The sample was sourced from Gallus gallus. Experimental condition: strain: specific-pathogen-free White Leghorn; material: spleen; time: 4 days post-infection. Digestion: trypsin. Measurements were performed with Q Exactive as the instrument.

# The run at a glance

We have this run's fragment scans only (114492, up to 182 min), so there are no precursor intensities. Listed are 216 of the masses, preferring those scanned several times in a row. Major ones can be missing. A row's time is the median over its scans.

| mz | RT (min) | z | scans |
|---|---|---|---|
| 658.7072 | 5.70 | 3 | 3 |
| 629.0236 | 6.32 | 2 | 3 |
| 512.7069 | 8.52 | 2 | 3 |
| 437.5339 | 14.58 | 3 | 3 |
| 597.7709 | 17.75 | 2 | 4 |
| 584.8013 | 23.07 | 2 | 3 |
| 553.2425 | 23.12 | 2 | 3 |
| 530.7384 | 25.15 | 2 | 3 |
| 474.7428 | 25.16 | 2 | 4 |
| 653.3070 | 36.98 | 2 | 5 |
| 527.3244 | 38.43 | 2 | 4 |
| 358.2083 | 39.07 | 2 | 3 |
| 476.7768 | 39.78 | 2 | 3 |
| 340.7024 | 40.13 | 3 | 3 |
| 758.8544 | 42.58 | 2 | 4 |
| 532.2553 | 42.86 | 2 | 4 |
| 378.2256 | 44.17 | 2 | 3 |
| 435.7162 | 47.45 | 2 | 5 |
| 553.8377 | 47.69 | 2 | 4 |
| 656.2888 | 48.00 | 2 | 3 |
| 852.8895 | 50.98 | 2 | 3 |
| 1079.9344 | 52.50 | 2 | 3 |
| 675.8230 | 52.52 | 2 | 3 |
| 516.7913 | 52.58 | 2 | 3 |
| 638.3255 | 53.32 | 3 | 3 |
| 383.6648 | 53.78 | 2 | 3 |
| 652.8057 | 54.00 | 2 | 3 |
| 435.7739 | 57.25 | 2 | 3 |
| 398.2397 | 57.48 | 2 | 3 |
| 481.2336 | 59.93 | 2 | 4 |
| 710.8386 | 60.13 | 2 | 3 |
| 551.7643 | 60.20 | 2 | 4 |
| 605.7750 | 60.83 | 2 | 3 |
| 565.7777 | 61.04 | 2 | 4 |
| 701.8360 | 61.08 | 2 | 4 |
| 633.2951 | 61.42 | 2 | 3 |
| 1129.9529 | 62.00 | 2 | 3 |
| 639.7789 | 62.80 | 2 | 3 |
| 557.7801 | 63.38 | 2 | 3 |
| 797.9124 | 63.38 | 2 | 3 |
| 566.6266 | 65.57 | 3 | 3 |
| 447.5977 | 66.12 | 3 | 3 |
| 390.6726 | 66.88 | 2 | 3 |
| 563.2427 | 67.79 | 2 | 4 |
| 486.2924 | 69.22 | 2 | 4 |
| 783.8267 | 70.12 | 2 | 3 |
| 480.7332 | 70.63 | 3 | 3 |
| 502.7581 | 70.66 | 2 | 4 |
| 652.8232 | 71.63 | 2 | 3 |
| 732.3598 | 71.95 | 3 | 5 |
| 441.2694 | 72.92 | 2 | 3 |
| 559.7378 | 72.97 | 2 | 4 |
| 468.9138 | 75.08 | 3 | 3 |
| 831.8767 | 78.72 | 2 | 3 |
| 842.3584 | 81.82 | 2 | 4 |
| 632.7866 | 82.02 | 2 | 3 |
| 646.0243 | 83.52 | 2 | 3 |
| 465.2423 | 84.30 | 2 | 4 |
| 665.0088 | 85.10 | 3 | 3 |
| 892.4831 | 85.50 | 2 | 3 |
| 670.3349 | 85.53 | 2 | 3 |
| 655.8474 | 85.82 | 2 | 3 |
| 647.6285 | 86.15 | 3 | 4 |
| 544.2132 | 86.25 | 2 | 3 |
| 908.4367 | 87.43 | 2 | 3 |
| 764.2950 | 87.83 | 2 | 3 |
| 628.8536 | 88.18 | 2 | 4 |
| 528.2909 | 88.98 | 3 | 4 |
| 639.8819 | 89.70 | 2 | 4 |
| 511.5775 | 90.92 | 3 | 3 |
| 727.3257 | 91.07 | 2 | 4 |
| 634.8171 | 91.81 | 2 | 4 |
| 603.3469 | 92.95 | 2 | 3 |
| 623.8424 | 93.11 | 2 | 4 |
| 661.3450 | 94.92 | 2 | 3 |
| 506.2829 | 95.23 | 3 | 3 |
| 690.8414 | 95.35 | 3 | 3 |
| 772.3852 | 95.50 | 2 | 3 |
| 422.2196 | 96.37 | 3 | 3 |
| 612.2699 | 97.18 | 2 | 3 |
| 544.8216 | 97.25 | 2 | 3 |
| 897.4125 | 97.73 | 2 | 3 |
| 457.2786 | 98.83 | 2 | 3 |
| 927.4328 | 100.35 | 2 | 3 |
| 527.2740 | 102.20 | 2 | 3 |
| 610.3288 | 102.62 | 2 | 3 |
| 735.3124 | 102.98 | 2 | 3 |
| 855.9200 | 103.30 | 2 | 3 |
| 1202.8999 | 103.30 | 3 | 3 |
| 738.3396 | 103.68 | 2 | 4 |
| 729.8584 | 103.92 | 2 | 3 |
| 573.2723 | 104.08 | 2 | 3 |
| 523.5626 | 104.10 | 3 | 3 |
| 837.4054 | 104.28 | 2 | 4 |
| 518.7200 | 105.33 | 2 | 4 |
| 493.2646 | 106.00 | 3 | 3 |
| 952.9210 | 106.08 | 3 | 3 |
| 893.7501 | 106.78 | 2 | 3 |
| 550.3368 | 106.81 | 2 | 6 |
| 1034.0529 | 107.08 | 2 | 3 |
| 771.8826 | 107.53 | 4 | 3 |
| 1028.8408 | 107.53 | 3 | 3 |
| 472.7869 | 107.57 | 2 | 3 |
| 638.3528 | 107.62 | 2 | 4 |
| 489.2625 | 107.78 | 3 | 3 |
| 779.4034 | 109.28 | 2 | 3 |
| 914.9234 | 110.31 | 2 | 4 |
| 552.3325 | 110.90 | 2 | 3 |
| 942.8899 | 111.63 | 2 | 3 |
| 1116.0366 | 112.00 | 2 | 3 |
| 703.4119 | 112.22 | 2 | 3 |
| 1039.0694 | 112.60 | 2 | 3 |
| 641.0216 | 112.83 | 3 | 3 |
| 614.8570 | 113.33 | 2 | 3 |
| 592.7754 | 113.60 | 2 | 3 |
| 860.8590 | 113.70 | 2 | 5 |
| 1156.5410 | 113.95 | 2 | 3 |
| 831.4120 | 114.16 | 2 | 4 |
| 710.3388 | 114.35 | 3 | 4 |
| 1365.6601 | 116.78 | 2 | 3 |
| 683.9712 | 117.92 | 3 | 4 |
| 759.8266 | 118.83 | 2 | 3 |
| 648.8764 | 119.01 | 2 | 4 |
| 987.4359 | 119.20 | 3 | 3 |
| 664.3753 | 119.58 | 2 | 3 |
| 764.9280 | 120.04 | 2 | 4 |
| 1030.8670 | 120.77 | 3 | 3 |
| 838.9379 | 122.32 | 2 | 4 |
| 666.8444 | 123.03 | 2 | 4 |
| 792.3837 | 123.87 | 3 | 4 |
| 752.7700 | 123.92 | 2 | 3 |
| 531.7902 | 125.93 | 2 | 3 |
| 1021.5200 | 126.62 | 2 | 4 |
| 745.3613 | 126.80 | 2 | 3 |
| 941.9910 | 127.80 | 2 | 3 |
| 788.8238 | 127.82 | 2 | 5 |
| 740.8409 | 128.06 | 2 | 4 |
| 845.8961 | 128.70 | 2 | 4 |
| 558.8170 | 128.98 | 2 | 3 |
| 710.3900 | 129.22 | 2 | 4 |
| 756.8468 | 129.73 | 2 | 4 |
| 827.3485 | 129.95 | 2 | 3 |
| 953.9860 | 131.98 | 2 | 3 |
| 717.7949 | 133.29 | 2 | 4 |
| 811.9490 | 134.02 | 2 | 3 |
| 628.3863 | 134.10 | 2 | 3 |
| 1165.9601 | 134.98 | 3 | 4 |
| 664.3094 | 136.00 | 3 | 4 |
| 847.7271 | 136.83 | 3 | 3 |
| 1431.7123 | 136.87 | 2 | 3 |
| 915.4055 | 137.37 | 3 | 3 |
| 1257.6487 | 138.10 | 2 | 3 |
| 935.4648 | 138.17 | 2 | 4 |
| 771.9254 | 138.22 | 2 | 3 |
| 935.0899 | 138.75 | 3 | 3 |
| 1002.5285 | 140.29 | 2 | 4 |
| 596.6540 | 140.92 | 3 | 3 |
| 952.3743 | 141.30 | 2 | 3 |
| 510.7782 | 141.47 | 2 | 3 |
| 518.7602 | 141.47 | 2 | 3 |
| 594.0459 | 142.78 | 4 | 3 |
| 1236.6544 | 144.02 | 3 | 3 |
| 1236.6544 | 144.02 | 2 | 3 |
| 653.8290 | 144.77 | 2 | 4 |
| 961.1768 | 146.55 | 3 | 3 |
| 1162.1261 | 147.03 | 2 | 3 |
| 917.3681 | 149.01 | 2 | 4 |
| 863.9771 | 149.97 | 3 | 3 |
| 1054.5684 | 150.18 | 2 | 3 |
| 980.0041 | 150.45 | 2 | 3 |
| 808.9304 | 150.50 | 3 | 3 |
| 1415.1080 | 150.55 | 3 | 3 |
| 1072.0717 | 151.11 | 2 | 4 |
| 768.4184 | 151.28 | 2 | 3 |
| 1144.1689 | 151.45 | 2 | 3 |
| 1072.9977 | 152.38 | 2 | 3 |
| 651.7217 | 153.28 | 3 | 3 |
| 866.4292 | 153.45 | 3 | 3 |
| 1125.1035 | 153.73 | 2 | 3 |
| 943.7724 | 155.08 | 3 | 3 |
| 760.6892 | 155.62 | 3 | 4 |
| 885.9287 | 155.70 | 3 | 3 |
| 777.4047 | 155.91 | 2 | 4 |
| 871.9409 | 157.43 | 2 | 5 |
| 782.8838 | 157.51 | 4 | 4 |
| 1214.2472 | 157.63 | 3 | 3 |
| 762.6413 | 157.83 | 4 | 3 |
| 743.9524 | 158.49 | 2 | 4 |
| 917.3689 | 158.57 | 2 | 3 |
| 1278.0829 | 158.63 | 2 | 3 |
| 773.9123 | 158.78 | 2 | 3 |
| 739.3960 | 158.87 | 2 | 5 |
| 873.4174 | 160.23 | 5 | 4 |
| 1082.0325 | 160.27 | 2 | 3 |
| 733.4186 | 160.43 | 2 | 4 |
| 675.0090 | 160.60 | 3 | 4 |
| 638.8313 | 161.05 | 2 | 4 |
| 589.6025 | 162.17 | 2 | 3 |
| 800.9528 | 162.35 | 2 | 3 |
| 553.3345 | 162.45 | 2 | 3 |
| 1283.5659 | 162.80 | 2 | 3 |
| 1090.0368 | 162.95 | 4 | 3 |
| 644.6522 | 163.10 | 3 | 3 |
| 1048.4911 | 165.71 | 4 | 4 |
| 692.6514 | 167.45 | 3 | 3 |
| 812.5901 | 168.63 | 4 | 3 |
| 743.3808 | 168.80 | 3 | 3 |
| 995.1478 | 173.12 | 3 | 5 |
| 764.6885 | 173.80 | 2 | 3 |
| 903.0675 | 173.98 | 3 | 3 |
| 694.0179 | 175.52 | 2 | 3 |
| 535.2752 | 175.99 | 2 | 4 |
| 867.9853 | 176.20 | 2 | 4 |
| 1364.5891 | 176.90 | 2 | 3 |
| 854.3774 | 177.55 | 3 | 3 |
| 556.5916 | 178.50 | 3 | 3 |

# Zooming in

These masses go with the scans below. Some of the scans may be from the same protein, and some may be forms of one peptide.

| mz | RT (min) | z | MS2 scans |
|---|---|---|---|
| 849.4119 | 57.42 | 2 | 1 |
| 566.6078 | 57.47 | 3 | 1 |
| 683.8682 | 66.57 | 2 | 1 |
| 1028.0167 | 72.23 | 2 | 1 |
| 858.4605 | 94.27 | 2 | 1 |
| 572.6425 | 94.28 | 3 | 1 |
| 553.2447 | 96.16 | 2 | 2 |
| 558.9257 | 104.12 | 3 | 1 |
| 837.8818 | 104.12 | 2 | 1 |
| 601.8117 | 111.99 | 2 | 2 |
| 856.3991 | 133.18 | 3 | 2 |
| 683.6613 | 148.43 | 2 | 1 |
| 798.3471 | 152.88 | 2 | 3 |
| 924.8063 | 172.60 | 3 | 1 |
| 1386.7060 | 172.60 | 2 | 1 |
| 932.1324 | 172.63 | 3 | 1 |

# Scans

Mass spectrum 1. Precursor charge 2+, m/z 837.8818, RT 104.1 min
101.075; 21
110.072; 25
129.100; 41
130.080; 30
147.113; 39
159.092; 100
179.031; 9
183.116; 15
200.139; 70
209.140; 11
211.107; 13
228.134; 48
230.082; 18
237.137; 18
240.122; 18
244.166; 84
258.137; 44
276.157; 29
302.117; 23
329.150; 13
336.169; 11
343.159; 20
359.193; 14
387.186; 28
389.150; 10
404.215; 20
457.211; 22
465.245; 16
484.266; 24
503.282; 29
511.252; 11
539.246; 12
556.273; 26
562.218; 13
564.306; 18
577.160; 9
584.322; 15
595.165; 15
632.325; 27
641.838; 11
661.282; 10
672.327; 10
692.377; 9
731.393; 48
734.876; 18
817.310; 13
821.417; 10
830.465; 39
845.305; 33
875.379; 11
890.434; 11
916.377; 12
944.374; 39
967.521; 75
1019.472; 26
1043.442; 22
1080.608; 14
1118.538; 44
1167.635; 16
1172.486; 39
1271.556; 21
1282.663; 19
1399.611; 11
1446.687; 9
Assignments: {"159.092": "imm. W", "967.521": "y8", "731.393": "y6", "944.374": "b8", "147.113": "y1", "830.465": "y7", "1172.486": "b10", "845.305": "b7", "276.157": "y2", "503.282": "y4", "387.186": "y3-NH3", "632.325": "y5", "110.072": "imm. H", "484.266": "y8++", "1043.442": "b9", "1271.556": "b11", "404.215": "y3", "1282.663": "y11", "237.137": "int HV", "734.876": "y12++", "1167.635": "y10", "465.245": "int HVVE", "595.165": "b5", "584.322": "y10++", "1080.608": "y9", "817.310": "a7", "916.377": "a8", "1399.611": "b12", "209.140": "int HV-CO", "641.838": "y11++", "179.031": "a2"}
ID: GC(+45.99)WDSIHVVEVQEK
How sure: firm
Other contenders: none
Protein: F-actin-capping protein subunit beta isoforms 1 and 2 (CAPZB, P14315)
Probably mixed in: NLDNVVEDSMVVDPK, charge 2, m/z 837.41; its peaks: b2 228.134, y2 244.166, b3 343.159, y3 359.193, b5 556.273, y8 890.434, y9 1019.472, y10 1118.538, y13 1446.687

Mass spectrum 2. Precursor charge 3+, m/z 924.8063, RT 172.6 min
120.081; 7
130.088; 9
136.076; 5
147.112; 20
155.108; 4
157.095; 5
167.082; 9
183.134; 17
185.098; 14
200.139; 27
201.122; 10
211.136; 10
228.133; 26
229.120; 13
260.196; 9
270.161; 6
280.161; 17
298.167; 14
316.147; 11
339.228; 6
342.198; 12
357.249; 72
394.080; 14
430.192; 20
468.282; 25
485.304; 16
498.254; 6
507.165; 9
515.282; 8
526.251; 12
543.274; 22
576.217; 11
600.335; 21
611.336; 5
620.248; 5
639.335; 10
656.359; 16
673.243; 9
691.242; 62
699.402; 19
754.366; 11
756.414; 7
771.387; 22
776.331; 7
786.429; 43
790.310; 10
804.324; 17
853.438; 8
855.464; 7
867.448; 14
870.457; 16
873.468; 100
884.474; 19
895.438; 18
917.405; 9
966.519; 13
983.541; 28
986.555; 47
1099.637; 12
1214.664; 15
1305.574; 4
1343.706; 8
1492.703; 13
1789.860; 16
Assignments: {"873.468": "y8", "357.249": "y3", "691.242": "int PSLC(+45.99)ED", "986.555": "y9", "786.429": "y7", "983.541": "b9", "200.139": "a2", "228.133": "b2", "468.282": "y4-NH3", "543.274": "b5", "771.387": "b7", "600.335": "y5", "147.112": "y1", "430.192": "b4", "699.402": "y6", "884.474": "b8", "895.438": "y16++", "485.304": "y4", "656.359": "b6", "1789.860": "y16", "1214.664": "y11", "867.448": "b8-NH3", "966.519": "b9-NH3", "1492.703": "y13", "229.120": "int DL", "526.251": "b5-NH3", "1099.637": "y10", "576.217": "int PSLC(+45.99)E", "316.147": "int LSD", "754.366": "b7-NH3", "201.122": "int LS", "639.335": "b6-NH3", "260.196": "y2", "130.088": "y1-NH3", "515.282": "a5", "1343.706": "y12", "855.464": "y8-H2O"}
ID: NLSDLIDLVPSLC(+45.99)EDLLSSVDQPLK
How sure: firm
Other contenders: none
Protein: F-actin-capping protein subunit beta isoforms 1 and 2 (CAPZB, P14315)

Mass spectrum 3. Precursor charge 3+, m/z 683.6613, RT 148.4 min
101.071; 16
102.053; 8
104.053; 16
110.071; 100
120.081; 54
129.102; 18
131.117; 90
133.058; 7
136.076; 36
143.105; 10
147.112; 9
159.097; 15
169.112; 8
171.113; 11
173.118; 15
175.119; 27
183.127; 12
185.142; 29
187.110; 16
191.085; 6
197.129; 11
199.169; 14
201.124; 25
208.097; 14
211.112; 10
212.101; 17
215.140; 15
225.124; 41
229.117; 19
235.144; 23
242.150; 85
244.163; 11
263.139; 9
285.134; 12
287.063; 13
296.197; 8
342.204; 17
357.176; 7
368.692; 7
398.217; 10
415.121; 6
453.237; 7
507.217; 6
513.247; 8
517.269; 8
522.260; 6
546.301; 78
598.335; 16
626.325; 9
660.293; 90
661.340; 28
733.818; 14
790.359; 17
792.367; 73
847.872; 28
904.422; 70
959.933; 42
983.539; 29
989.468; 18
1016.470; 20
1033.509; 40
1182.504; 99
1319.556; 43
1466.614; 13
Assignments: {"110.071": "imm. H", "1182.504": "y10", "660.293": "y11++", "242.150": "b2", "546.301": "y5", "792.367": "y7", "904.422": "y15++", "120.081": "imm. F", "1319.556": "y11", "959.933": "y16-NH3++", "225.124": "b2-NH3", "1033.509": "y9", "847.872": "y14++", "175.119": "y1", "201.124": "int LS", "1016.470": "b8", "229.117": "int LD", "342.204": "int LDL", "790.359": "y13++", "104.053": "imm. M", "101.071": "imm. Q", "733.818": "y12++", "1466.614": "y12", "287.063": "int HC(+45.99)", "285.134": "int FH", "398.217": "int LFH", "513.247": "int DLFH", "453.237": "y8++", "357.176": "int QLD", "415.121": "int HC(+45.99)Q"}
ID: LQLDLFHC(+45.99)QIMDGNLSR
How sure: firm
Other contenders: none
Protein: Putative hydroxypyruvate isomerase (HYI, A0A8V0ZK35)

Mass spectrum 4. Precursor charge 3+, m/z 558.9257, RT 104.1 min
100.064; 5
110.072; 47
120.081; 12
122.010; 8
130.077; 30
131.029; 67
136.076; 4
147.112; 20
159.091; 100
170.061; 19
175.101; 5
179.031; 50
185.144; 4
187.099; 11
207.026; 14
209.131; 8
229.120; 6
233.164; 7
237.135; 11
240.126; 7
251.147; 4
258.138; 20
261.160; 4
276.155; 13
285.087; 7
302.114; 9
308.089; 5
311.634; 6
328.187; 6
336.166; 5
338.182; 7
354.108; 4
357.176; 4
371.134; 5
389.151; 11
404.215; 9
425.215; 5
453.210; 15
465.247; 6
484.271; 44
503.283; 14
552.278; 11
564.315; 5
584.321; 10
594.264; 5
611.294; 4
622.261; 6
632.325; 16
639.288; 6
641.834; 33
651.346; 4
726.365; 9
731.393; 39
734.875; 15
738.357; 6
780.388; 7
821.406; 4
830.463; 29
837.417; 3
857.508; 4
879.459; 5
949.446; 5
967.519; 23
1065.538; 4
The same neutral mass as scan 1, at another charge and at about the same time. The peaks in common include that scan's y4, y5, y6, y7, y8, y10++, y11++ and y12++.
Assignments: {"159.091": "imm. W", "179.031": "a2", "110.072": "imm. H", "731.393": "y6", "641.834": "y11++", "830.463": "y7", "967.519": "y8", "147.112": "y1", "632.325": "y5", "453.210": "int DSIH", "734.875": "y12++", "503.283": "y4", "207.026": "b2", "276.155": "y2", "237.135": "int HV", "584.321": "y10++", "404.215": "y3", "726.365": "y12-NH3++", "302.114": "int WD", "338.182": "int SIH", "229.120": "int VE", "328.187": "int VVE", "465.247": "int HVVE", "357.176": "int EVQ"}
ID: GC(+45.99)WDSIHVVEVQEK
How sure: firm
Other contenders: none
Protein: F-actin-capping protein subunit beta isoforms 1 and 2 (CAPZB, P14315)

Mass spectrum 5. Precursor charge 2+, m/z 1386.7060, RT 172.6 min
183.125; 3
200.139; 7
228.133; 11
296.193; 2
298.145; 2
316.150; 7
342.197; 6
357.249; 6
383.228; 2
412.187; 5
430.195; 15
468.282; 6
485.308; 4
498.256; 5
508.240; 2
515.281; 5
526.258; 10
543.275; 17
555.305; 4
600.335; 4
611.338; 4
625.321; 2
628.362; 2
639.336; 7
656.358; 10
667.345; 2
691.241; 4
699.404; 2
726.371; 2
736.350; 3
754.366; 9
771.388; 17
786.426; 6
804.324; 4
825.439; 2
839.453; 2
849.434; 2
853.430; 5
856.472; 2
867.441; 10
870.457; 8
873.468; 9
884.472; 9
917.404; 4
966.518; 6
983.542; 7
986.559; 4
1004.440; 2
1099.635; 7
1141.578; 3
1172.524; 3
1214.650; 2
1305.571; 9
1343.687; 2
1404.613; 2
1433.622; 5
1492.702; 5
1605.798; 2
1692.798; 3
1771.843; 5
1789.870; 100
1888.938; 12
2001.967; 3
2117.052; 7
Same neutral mass as scan 2, in a different charge state and at about the same time. The peaks in common include that scan's y7, y8, y9, y10, y11, y12, y13 and y16.
Assignments: {"1789.870": "y16", "771.388": "b7", "543.275": "b5", "430.195": "b4", "1888.938": "y17", "228.133": "b2", "867.441": "b8-NH3", "656.358": "b6", "873.468": "y8", "884.472": "b8", "754.366": "b7-NH3", "200.139": "a2", "2117.052": "y19", "983.542": "b9", "639.336": "b6-NH3", "316.150": "int LSD", "1099.635": "y10", "357.249": "y3", "468.282": "y4-NH3", "786.426": "y7", "966.518": "b9-NH3", "1492.702": "y13", "515.281": "a5", "1771.843": "y16-H2O", "412.187": "b4-H2O", "485.308": "y4", "600.335": "y5", "986.559": "y9", "691.241": "int PSLC(+45.99)ED", "1692.798": "y15", "1214.650": "y11", "628.362": "a6", "699.404": "y6", "1343.687": "y12", "1605.798": "y14", "856.472": "a8"}
ID: NLSDLIDLVPSLC(+45.99)EDLLSSVDQPLK
How sure: firm
Other contenders: none
Protein: F-actin-capping protein subunit beta isoforms 1 and 2 (CAPZB, P14315)

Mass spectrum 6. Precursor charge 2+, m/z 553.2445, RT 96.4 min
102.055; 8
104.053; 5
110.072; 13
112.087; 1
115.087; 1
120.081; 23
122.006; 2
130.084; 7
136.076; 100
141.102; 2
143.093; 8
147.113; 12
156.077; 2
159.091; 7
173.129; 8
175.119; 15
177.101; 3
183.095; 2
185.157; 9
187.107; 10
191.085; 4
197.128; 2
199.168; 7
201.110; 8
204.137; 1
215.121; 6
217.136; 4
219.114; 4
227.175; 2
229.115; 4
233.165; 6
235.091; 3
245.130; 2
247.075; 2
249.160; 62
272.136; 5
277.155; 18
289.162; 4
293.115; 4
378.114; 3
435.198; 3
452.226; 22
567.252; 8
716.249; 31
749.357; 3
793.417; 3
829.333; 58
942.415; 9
Assignments: {"136.076": "imm. Y", "249.160": "a2", "829.333": "y6", "716.249": "y5", "452.226": "y3", "277.155": "b2", "175.119": "y1", "942.415": "y7", "567.252": "y4", "272.136": "y2-NH3", "289.162": "y2", "435.198": "y3-NH3", "378.114": "int LC(+45.99)D", "227.175": "int LL", "112.087": "imm. R-NH3"}
ID: YLLC(+45.99)DYNR
How sure: firm
Other contenders: none
Protein: F-actin-capping protein subunit beta isoforms 1 and 2 (CAPZB, P14315)

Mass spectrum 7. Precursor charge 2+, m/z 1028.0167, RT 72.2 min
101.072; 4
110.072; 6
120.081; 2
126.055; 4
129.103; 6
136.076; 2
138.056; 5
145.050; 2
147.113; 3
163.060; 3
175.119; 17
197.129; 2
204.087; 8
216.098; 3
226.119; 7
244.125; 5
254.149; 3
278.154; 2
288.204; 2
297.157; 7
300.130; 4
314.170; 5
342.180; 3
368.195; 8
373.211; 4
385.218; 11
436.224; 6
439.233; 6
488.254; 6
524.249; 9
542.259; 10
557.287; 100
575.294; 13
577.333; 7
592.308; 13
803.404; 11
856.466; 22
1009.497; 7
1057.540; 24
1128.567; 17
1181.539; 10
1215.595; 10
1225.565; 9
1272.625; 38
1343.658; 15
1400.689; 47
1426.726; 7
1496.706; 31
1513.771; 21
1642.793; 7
Assignments: {"557.287": "y6-H2O", "1400.689": "y17", "1272.625": "y15", "1057.540": "y12", "856.466": "y9", "1513.771": "y18", "1128.567": "y13", "175.119": "y1", "1343.658": "y16", "575.294": "y6", "1181.539": "b16-H2O", "1215.595": "y14", "542.259": "b7", "524.249": "b7-H2O", "1642.793": "y19", "488.254": "y5", "101.072": "a2", "300.130": "b5", "216.098": "int AGS"}
ID: AGGGGLELGAGSAGGSPALSGGQAR
How sure: firm
Other contenders: none
Protein: Ras-related protein Rab-12 (RAB12, A0A8V0XDD5)

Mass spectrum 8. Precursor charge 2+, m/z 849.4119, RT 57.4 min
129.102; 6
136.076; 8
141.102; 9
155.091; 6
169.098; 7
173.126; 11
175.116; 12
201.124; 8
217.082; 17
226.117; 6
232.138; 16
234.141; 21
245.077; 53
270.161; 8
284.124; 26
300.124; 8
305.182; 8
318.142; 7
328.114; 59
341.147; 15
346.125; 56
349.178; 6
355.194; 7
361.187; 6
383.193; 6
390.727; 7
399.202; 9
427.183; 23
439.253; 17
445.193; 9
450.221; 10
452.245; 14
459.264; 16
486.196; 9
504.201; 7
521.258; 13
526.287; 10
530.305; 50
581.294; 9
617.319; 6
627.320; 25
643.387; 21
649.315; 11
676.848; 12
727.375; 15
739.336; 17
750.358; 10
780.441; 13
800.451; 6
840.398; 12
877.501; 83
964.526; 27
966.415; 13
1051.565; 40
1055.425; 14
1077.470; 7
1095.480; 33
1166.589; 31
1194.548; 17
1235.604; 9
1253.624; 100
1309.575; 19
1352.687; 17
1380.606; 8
Assignments: {"1253.624": "y12", "877.501": "y8", "328.114": "b3-H2O", "346.125": "b3", "245.077": "b2", "530.305": "y5", "1051.565": "y10", "1166.589": "y11", "964.526": "y9", "627.320": "y12++", "427.183": "b4-H2O", "643.387": "y6", "439.253": "y8++", "217.082": "a2", "1352.687": "y13", "459.264": "y4", "232.138": "y2", "727.375": "y14++", "1055.425": "b10", "780.441": "y7", "840.398": "precursor-H2O++", "175.116": "y1", "676.848": "y13++", "526.287": "y10++", "445.193": "b4", "1235.604": "y12-H2O", "201.124": "int TV"}
ID: DETVSDSSPHIANIGR
How sure: firm
Other contenders: none
Protein: F-actin-capping protein subunit beta isoforms 1 and 2 (CAPZB, P14315)
Probably mixed in: YGPADVEDTTGAATDSK, charge 2, m/z 849.38; its peaks: b3 318.142, y4 450.221, y5 521.258, y7 649.315, y8 750.358, y11 1095.480, y12 1194.548, y13 1309.575, y14 1380.606

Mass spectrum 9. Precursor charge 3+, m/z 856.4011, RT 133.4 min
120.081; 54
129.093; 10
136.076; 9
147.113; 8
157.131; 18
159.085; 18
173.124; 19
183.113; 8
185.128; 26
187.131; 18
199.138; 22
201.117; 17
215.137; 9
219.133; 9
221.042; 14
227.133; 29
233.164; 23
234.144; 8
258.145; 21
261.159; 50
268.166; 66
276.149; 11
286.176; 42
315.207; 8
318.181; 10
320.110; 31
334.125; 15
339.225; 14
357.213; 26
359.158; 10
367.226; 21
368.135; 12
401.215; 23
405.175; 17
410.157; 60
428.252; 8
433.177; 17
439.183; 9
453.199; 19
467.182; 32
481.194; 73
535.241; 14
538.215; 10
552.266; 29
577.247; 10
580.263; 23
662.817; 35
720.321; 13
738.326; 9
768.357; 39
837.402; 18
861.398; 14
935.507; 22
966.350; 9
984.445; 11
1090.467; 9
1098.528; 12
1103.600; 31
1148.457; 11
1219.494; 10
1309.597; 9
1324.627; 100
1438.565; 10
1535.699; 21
Assignments: {"120.081": "imm. F", "768.357": "y15++", "1103.600": "y11", "935.507": "y9", "1535.699": "y15", "405.175": "b4", "861.398": "y16++", "1309.597": "y13"}
ID: AGFEAVEAAWPEGC(+45.99)PAPALHAAAER
How sure: good
Other contenders: none
Protein: Putative hydroxypyruvate isomerase (HYI, A0A8V0ZK35)

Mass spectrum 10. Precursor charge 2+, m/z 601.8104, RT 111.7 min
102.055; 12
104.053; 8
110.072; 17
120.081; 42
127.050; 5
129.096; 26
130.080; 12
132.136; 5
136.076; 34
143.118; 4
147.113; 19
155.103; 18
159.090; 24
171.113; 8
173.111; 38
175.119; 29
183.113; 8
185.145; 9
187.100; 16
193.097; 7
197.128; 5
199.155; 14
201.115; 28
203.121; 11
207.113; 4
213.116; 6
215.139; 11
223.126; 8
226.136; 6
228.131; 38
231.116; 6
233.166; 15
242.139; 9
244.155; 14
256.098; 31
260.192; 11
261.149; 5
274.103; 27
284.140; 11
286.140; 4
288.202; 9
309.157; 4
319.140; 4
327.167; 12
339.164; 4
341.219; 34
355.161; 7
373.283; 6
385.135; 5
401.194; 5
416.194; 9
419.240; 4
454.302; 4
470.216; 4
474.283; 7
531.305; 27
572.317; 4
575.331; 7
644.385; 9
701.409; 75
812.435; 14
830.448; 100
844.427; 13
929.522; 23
Assignments: {"830.448": "y7", "701.409": "y6", "256.098": "b3-H2O", "175.119": "y1", "531.305": "y4", "274.103": "b3", "159.090": "imm. W", "929.522": "y8", "812.435": "y7-H2O", "102.055": "imm. E", "644.385": "y5", "288.202": "y2", "474.283": "y3", "355.161": "b4-H2O", "286.140": "int VEG"}
ID: GDTVEGLGWLR
How sure: firm
Other contenders: none
Protein: Putative hydroxypyruvate isomerase (HYI, A0A8V0ZK35)

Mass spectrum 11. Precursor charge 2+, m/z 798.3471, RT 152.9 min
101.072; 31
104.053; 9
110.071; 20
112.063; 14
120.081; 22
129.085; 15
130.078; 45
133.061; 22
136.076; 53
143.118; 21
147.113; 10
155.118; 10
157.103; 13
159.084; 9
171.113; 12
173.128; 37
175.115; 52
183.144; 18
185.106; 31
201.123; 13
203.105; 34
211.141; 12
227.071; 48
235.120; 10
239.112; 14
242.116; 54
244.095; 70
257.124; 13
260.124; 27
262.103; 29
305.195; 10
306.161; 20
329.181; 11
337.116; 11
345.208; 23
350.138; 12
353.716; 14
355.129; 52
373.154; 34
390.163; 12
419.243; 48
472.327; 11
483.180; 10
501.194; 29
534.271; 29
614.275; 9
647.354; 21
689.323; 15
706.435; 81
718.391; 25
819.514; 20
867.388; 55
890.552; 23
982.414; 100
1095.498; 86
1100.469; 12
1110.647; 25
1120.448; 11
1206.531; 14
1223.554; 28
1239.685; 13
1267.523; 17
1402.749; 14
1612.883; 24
Assignments: {"982.414": "y8", "1095.498": "y9", "867.388": "y7", "419.243": "y3", "101.072": "imm. Q", "501.194": "b4", "534.271": "y4", "1223.554": "y10", "718.391": "y6", "647.354": "y5", "306.161": "y2", "1206.531": "y10-NH3", "483.180": "b4-H2O", "104.053": "imm. M", "614.275": "b5"}
ID: (+42.01)-SDQQLDC(+45.99)ALDLMR
How sure: firm
Other contenders: none
Protein: F-actin-capping protein subunit beta isoforms 1 and 2 (CAPZB, P14315)

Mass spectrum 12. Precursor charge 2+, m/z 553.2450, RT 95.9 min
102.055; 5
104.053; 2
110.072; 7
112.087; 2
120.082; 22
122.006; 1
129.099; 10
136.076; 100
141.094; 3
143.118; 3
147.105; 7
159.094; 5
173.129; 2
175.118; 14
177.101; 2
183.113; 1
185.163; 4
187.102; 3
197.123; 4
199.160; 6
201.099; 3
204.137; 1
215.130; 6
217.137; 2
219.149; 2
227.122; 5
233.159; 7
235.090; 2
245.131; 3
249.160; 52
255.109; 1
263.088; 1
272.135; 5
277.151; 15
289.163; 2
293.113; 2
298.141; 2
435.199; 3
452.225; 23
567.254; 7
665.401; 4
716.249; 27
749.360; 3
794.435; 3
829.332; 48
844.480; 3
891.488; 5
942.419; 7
The same precursor as scan 6. Recurring here: that scan's b2, y1, y2, y3, y4, y5, y6 and y7.
Assignments: {"136.076": "imm. Y", "249.160": "a2", "829.332": "y6", "716.249": "y5", "452.225": "y3", "277.151": "b2", "175.118": "y1", "942.419": "y7", "567.254": "y4", "272.135": "y2-NH3", "435.199": "y3-NH3", "289.163": "y2", "112.087": "imm. R-NH3", "263.088": "int LC(+45.99)"}
ID: YLLC(+45.99)DYNR
How sure: firm
Other contenders: none
Protein: F-actin-capping protein subunit beta isoforms 1 and 2 (CAPZB, P14315)

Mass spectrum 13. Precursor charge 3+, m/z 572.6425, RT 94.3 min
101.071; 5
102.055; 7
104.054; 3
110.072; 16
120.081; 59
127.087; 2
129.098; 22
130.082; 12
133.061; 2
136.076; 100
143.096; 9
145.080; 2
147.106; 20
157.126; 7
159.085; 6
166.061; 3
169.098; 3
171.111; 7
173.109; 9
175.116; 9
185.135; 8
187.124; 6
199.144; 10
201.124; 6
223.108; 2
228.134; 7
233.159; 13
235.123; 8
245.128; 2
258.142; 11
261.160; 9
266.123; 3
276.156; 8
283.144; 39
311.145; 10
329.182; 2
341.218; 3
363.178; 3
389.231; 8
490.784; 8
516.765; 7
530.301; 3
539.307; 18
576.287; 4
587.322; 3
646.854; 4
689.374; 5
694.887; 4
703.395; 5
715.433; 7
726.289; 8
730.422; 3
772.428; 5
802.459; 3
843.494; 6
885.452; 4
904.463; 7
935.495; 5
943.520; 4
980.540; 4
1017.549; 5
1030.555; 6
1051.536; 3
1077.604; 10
Assignments: {"136.076": "imm. Y", "120.081": "imm. F", "283.144": "a2", "539.307": "y10++", "110.072": "imm. H", "258.142": "y2-H2O", "311.145": "b2", "1077.604": "y10", "261.160": "int FL", "490.784": "y9++", "276.156": "y2", "228.134": "int LN", "715.433": "y7", "102.055": "imm. E", "843.494": "y8", "703.395": "y13++", "101.071": "imm. Q", "980.540": "y9", "646.854": "y12++", "576.287": "int PHQAAA", "694.887": "y13-NH3++", "363.178": "int PHQ", "266.123": "int HQ", "530.301": "y10-H2O++", "329.182": "int LNT"}
ID: YFLNTPHQAAAILEK
How sure: firm
Other contenders: none
Protein: Putative hydroxypyruvate isomerase (HYI, A0A8V0ZK35)

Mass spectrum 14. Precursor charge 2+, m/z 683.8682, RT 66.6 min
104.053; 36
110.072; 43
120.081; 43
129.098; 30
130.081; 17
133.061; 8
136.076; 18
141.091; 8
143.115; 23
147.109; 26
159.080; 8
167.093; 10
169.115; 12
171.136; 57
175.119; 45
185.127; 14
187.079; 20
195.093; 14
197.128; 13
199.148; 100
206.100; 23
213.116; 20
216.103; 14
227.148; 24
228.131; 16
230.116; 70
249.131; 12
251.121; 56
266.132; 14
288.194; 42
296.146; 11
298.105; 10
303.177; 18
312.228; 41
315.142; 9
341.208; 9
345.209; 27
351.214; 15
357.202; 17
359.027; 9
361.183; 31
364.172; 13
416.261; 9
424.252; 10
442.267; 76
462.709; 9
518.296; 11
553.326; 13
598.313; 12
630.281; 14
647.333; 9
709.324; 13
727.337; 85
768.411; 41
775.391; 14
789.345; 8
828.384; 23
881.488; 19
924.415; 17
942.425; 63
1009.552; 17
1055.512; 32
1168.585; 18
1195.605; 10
Assignments: {"727.337": "y7", "442.267": "int LLNT", "942.425": "y9", "175.119": "y1", "312.228": "b3", "1055.512": "y10", "361.183": "y3", "828.384": "y8", "1168.585": "y11", "924.415": "y9-H2O", "630.281": "y6", "709.324": "y7-H2O", "364.172": "y7++", "462.709": "y9-H2O++"}
ID: VVLLNTPPGDGER
How sure: firm
Other contenders: none
Protein: Putative hydroxypyruvate isomerase (HYI, A0A8V0ZK35)

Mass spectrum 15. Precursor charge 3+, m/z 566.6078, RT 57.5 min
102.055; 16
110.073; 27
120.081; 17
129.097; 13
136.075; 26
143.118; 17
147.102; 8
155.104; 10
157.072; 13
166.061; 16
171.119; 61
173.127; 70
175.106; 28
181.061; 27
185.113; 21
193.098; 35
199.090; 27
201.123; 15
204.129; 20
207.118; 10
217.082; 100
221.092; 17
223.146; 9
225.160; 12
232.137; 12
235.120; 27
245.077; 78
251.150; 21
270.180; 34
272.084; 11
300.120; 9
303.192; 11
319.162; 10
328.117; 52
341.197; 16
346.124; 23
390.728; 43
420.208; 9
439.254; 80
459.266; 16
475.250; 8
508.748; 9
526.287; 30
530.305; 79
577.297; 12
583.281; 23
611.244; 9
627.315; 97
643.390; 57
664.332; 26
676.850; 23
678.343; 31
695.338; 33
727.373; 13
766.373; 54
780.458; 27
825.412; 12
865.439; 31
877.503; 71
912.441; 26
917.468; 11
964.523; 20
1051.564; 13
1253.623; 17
The same neutral mass as scan 8, at another charge and at about the same time. Recurring here: that scan's y8, y8++, y10, y10++, y12, y12++, y13++ and y14++.
Assignments: {"217.082": "a2", "627.315": "y12++", "439.254": "y8++", "530.305": "y5", "245.077": "b2", "877.503": "y8", "173.127": "int TV-CO", "643.390": "y6", "328.117": "b3-H2O", "390.728": "y7++", "526.287": "y10++", "110.073": "imm. H", "235.120": "int PH", "676.850": "y13++", "346.124": "b3", "251.150": "int HI", "1253.623": "y12", "459.266": "y4", "102.055": "imm. E", "201.123": "int TV", "1051.564": "y10", "727.373": "y14++", "232.137": "y2"}
ID: DETVSDSSPHIANIGR
How sure: firm
Other contenders: none
Protein: F-actin-capping protein subunit beta isoforms 1 and 2 (CAPZB, P14315)
Probably mixed in: GYSFTTTAER, charge 2, m/z 566.77; its peaks: b2 221.092, y5 577.297, y6 678.343, y7 825.412, y8 912.441

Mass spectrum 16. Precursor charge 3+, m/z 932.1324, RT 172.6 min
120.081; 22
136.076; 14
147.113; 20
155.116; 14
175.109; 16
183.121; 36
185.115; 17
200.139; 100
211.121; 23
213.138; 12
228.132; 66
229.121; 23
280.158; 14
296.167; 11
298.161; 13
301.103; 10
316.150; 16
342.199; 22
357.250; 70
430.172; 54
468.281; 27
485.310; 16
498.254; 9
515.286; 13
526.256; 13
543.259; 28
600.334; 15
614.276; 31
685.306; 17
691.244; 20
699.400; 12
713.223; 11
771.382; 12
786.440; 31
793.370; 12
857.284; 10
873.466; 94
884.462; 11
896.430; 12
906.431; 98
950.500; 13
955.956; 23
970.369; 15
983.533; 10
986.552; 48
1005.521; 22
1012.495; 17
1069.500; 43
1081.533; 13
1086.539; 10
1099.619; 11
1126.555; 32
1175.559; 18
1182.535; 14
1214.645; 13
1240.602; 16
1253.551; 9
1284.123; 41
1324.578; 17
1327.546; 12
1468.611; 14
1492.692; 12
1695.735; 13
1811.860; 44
Relative to scan 5, this peptide measures about 21.98 Da heavier. Recurring here: scan 5's y4, y5, y6, y7, y8, y9, y10 and y11. Shifted by that mass: that scan's y16 to 1811.860.
Assignments: {"200.139": "a2", "906.431": "y16++", "873.466": "y8", "357.250": "y3", "228.132": "b2", "986.552": "y9", "1811.860": "y16", "1284.123": "y23++", "1126.555": "y20++", "786.440": "y7", "468.281": "y4-NH3", "955.956": "y17++", "342.199": "int DLI", "147.113": "y1", "1012.495": "y18++", "316.150": "int LSD", "1240.602": "y22++", "485.310": "y4", "600.334": "y5", "1214.645": "y11", "1695.735": "b15", "526.256": "b5-NH3", "771.382": "b7", "699.400": "y6", "1099.619": "y10", "713.223": "int PSLC(+45.99)E(+21.98)D", "884.462": "b8", "983.533": "b9"}
ID: NLSDLIDLVPSLC(+45.99)EDLLSSVDQPLK plus a sodium ion in place of a proton (+21.982 Da), site not determined
How sure: good
Other contenders: none
Protein: F-actin-capping protein subunit beta isoforms 1 and 2 (CAPZB, P14315)

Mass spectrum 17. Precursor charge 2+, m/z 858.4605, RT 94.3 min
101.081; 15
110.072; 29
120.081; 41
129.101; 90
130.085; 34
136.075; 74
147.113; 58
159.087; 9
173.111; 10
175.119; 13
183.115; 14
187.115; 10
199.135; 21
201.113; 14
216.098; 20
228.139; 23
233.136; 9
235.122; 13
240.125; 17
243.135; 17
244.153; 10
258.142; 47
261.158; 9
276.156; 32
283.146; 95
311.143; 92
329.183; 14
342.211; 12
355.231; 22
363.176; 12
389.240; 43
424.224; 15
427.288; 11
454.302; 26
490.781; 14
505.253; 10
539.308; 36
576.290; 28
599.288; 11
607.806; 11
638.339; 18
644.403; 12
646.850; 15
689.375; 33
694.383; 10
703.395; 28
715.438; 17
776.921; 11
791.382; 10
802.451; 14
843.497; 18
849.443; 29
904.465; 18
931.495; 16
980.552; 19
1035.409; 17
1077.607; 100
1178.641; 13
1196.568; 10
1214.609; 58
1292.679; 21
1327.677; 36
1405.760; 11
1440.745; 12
Same neutral mass as scan 13, in a different charge state and at about the same time. The peaks in common include scan 13's y7, y8, y9, y9++, y10, y10++, y12++ and y13++.
Assignments: {"1077.607": "y10", "283.146": "a2", "311.143": "b2", "129.101": "y1-H2O", "136.075": "imm. Y", "147.113": "y1", "1214.609": "b11", "258.142": "y2-H2O", "389.240": "y3", "120.081": "imm. F", "1327.677": "b12", "539.308": "y10++", "130.085": "y1-NH3", "276.156": "y2", "110.072": "imm. H", "849.443": "precursor-H2O++", "703.395": "y13++", "576.290": "int PHQAAA", "1292.679": "y12", "216.098": "int NT", "980.552": "y9", "638.339": "y12-NH3++", "843.497": "y8", "243.135": "int LE", "715.438": "y7", "424.224": "b3", "646.850": "y12++", "329.183": "int LNT", "490.781": "y9++", "235.122": "int PH", "1178.641": "y11", "1440.745": "b13", "363.176": "int PHQ", "644.403": "y6", "1405.760": "y13", "607.806": "b11++", "776.921": "y14++", "599.288": "b11-NH3++", "1196.568": "b11-H2O", "505.253": "int PHQAA", "694.383": "y13-H2O++", "261.158": "int FL"}
ID: YFLNTPHQAAAILEK
How sure: firm
Other contenders: none
Protein: Putative hydroxypyruvate isomerase (HYI, A0A8V0ZK35)

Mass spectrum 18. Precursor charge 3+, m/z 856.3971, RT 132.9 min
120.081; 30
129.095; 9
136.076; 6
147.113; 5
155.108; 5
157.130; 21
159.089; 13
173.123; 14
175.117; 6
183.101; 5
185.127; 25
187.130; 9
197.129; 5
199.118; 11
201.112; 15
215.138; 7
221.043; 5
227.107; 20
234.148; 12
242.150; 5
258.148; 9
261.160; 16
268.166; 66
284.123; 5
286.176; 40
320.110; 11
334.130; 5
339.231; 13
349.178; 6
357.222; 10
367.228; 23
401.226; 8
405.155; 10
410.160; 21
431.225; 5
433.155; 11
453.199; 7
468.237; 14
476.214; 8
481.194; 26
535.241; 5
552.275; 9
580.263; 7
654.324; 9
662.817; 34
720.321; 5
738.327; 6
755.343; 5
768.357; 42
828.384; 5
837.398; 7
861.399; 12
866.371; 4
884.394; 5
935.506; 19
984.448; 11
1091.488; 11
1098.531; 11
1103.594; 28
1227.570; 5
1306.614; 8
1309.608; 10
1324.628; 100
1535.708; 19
Same precursor as scan 9. Recurring here: scan 9's y9, y11, y13, y15, y15++ and y16++.
Assignments: {"768.357": "y15++", "120.081": "imm. F", "1103.594": "y11", "935.506": "y9", "1535.708": "y15", "159.089": "imm. W", "861.399": "y16++", "1309.608": "y13", "654.324": "y6", "476.214": "b5", "175.117": "y1", "828.384": "b9-H2O", "284.123": "int PEG"}
ID: AGFEAVEAAWPEGC(+45.99)PAPALHAAAER
How sure: good
Other contenders: none
Protein: Putative hydroxypyruvate isomerase (HYI, A0A8V0ZK35)

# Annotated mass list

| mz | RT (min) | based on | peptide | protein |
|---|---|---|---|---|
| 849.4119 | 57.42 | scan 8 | DETVSDSSPHIANIGR | CAPZB |
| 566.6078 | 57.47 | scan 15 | DETVSDSSPHIANIGR | CAPZB |
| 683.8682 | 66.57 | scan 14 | VVLLNTPPGDGER | HYI |
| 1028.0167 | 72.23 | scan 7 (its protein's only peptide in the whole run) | AGGGGLELGAGSAGGSPALSGGQAR | RAB12 (rests on one peptide) |
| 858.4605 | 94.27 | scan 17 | YFLNTPHQAAAILEK | HYI |
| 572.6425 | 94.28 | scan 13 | YFLNTPHQAAAILEK | HYI |
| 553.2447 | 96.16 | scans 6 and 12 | YLLC(+45.99)DYNR | CAPZB |
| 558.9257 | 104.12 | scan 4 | GC(+45.99)WDSIHVVEVQEK | CAPZB |
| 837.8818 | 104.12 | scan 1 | GC(+45.99)WDSIHVVEVQEK | CAPZB |
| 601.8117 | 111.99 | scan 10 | GDTVEGLGWLR | HYI |
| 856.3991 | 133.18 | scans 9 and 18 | AGFEAVEAAWPEGC(+45.99)PAPALHAAAER | HYI |
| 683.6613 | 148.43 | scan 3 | LQLDLFHC(+45.99)QIMDGNLSR | HYI |
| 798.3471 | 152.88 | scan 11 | (+42.01)-SDQQLDC(+45.99)ALDLMR | CAPZB |
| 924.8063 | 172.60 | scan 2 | NLSDLIDLVPSLC(+45.99)EDLLSSVDQPLK | CAPZB |
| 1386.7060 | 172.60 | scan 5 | NLSDLIDLVPSLC(+45.99)EDLLSSVDQPLK | CAPZB |
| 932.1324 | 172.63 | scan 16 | NLSDLIDLVPSLC(+45.99)EDLLSSVDQPLK with a sodium ion in place of a proton (+21.982 Da); the site is not settled | CAPZB |

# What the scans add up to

- Scans 1, 2, 4, 5, 6, 8, 11, 12, 15 and 16: 5 peptides of F-actin-capping protein subunit beta isoforms 1 and 2 (CAPZB, P14315). These scans cover residues 2-14, 24-48, 59-66, 146-159 and 200-215 of its 277 residues.
- Scans 3, 9, 10, 13, 14, 17 and 18: 5 peptides of Putative hydroxypyruvate isomerase (HYI, A0A8V0ZK35). These scans cover residues 29-53, 58-70, 160-174, 182-198 and 253-263 of its 281 residues.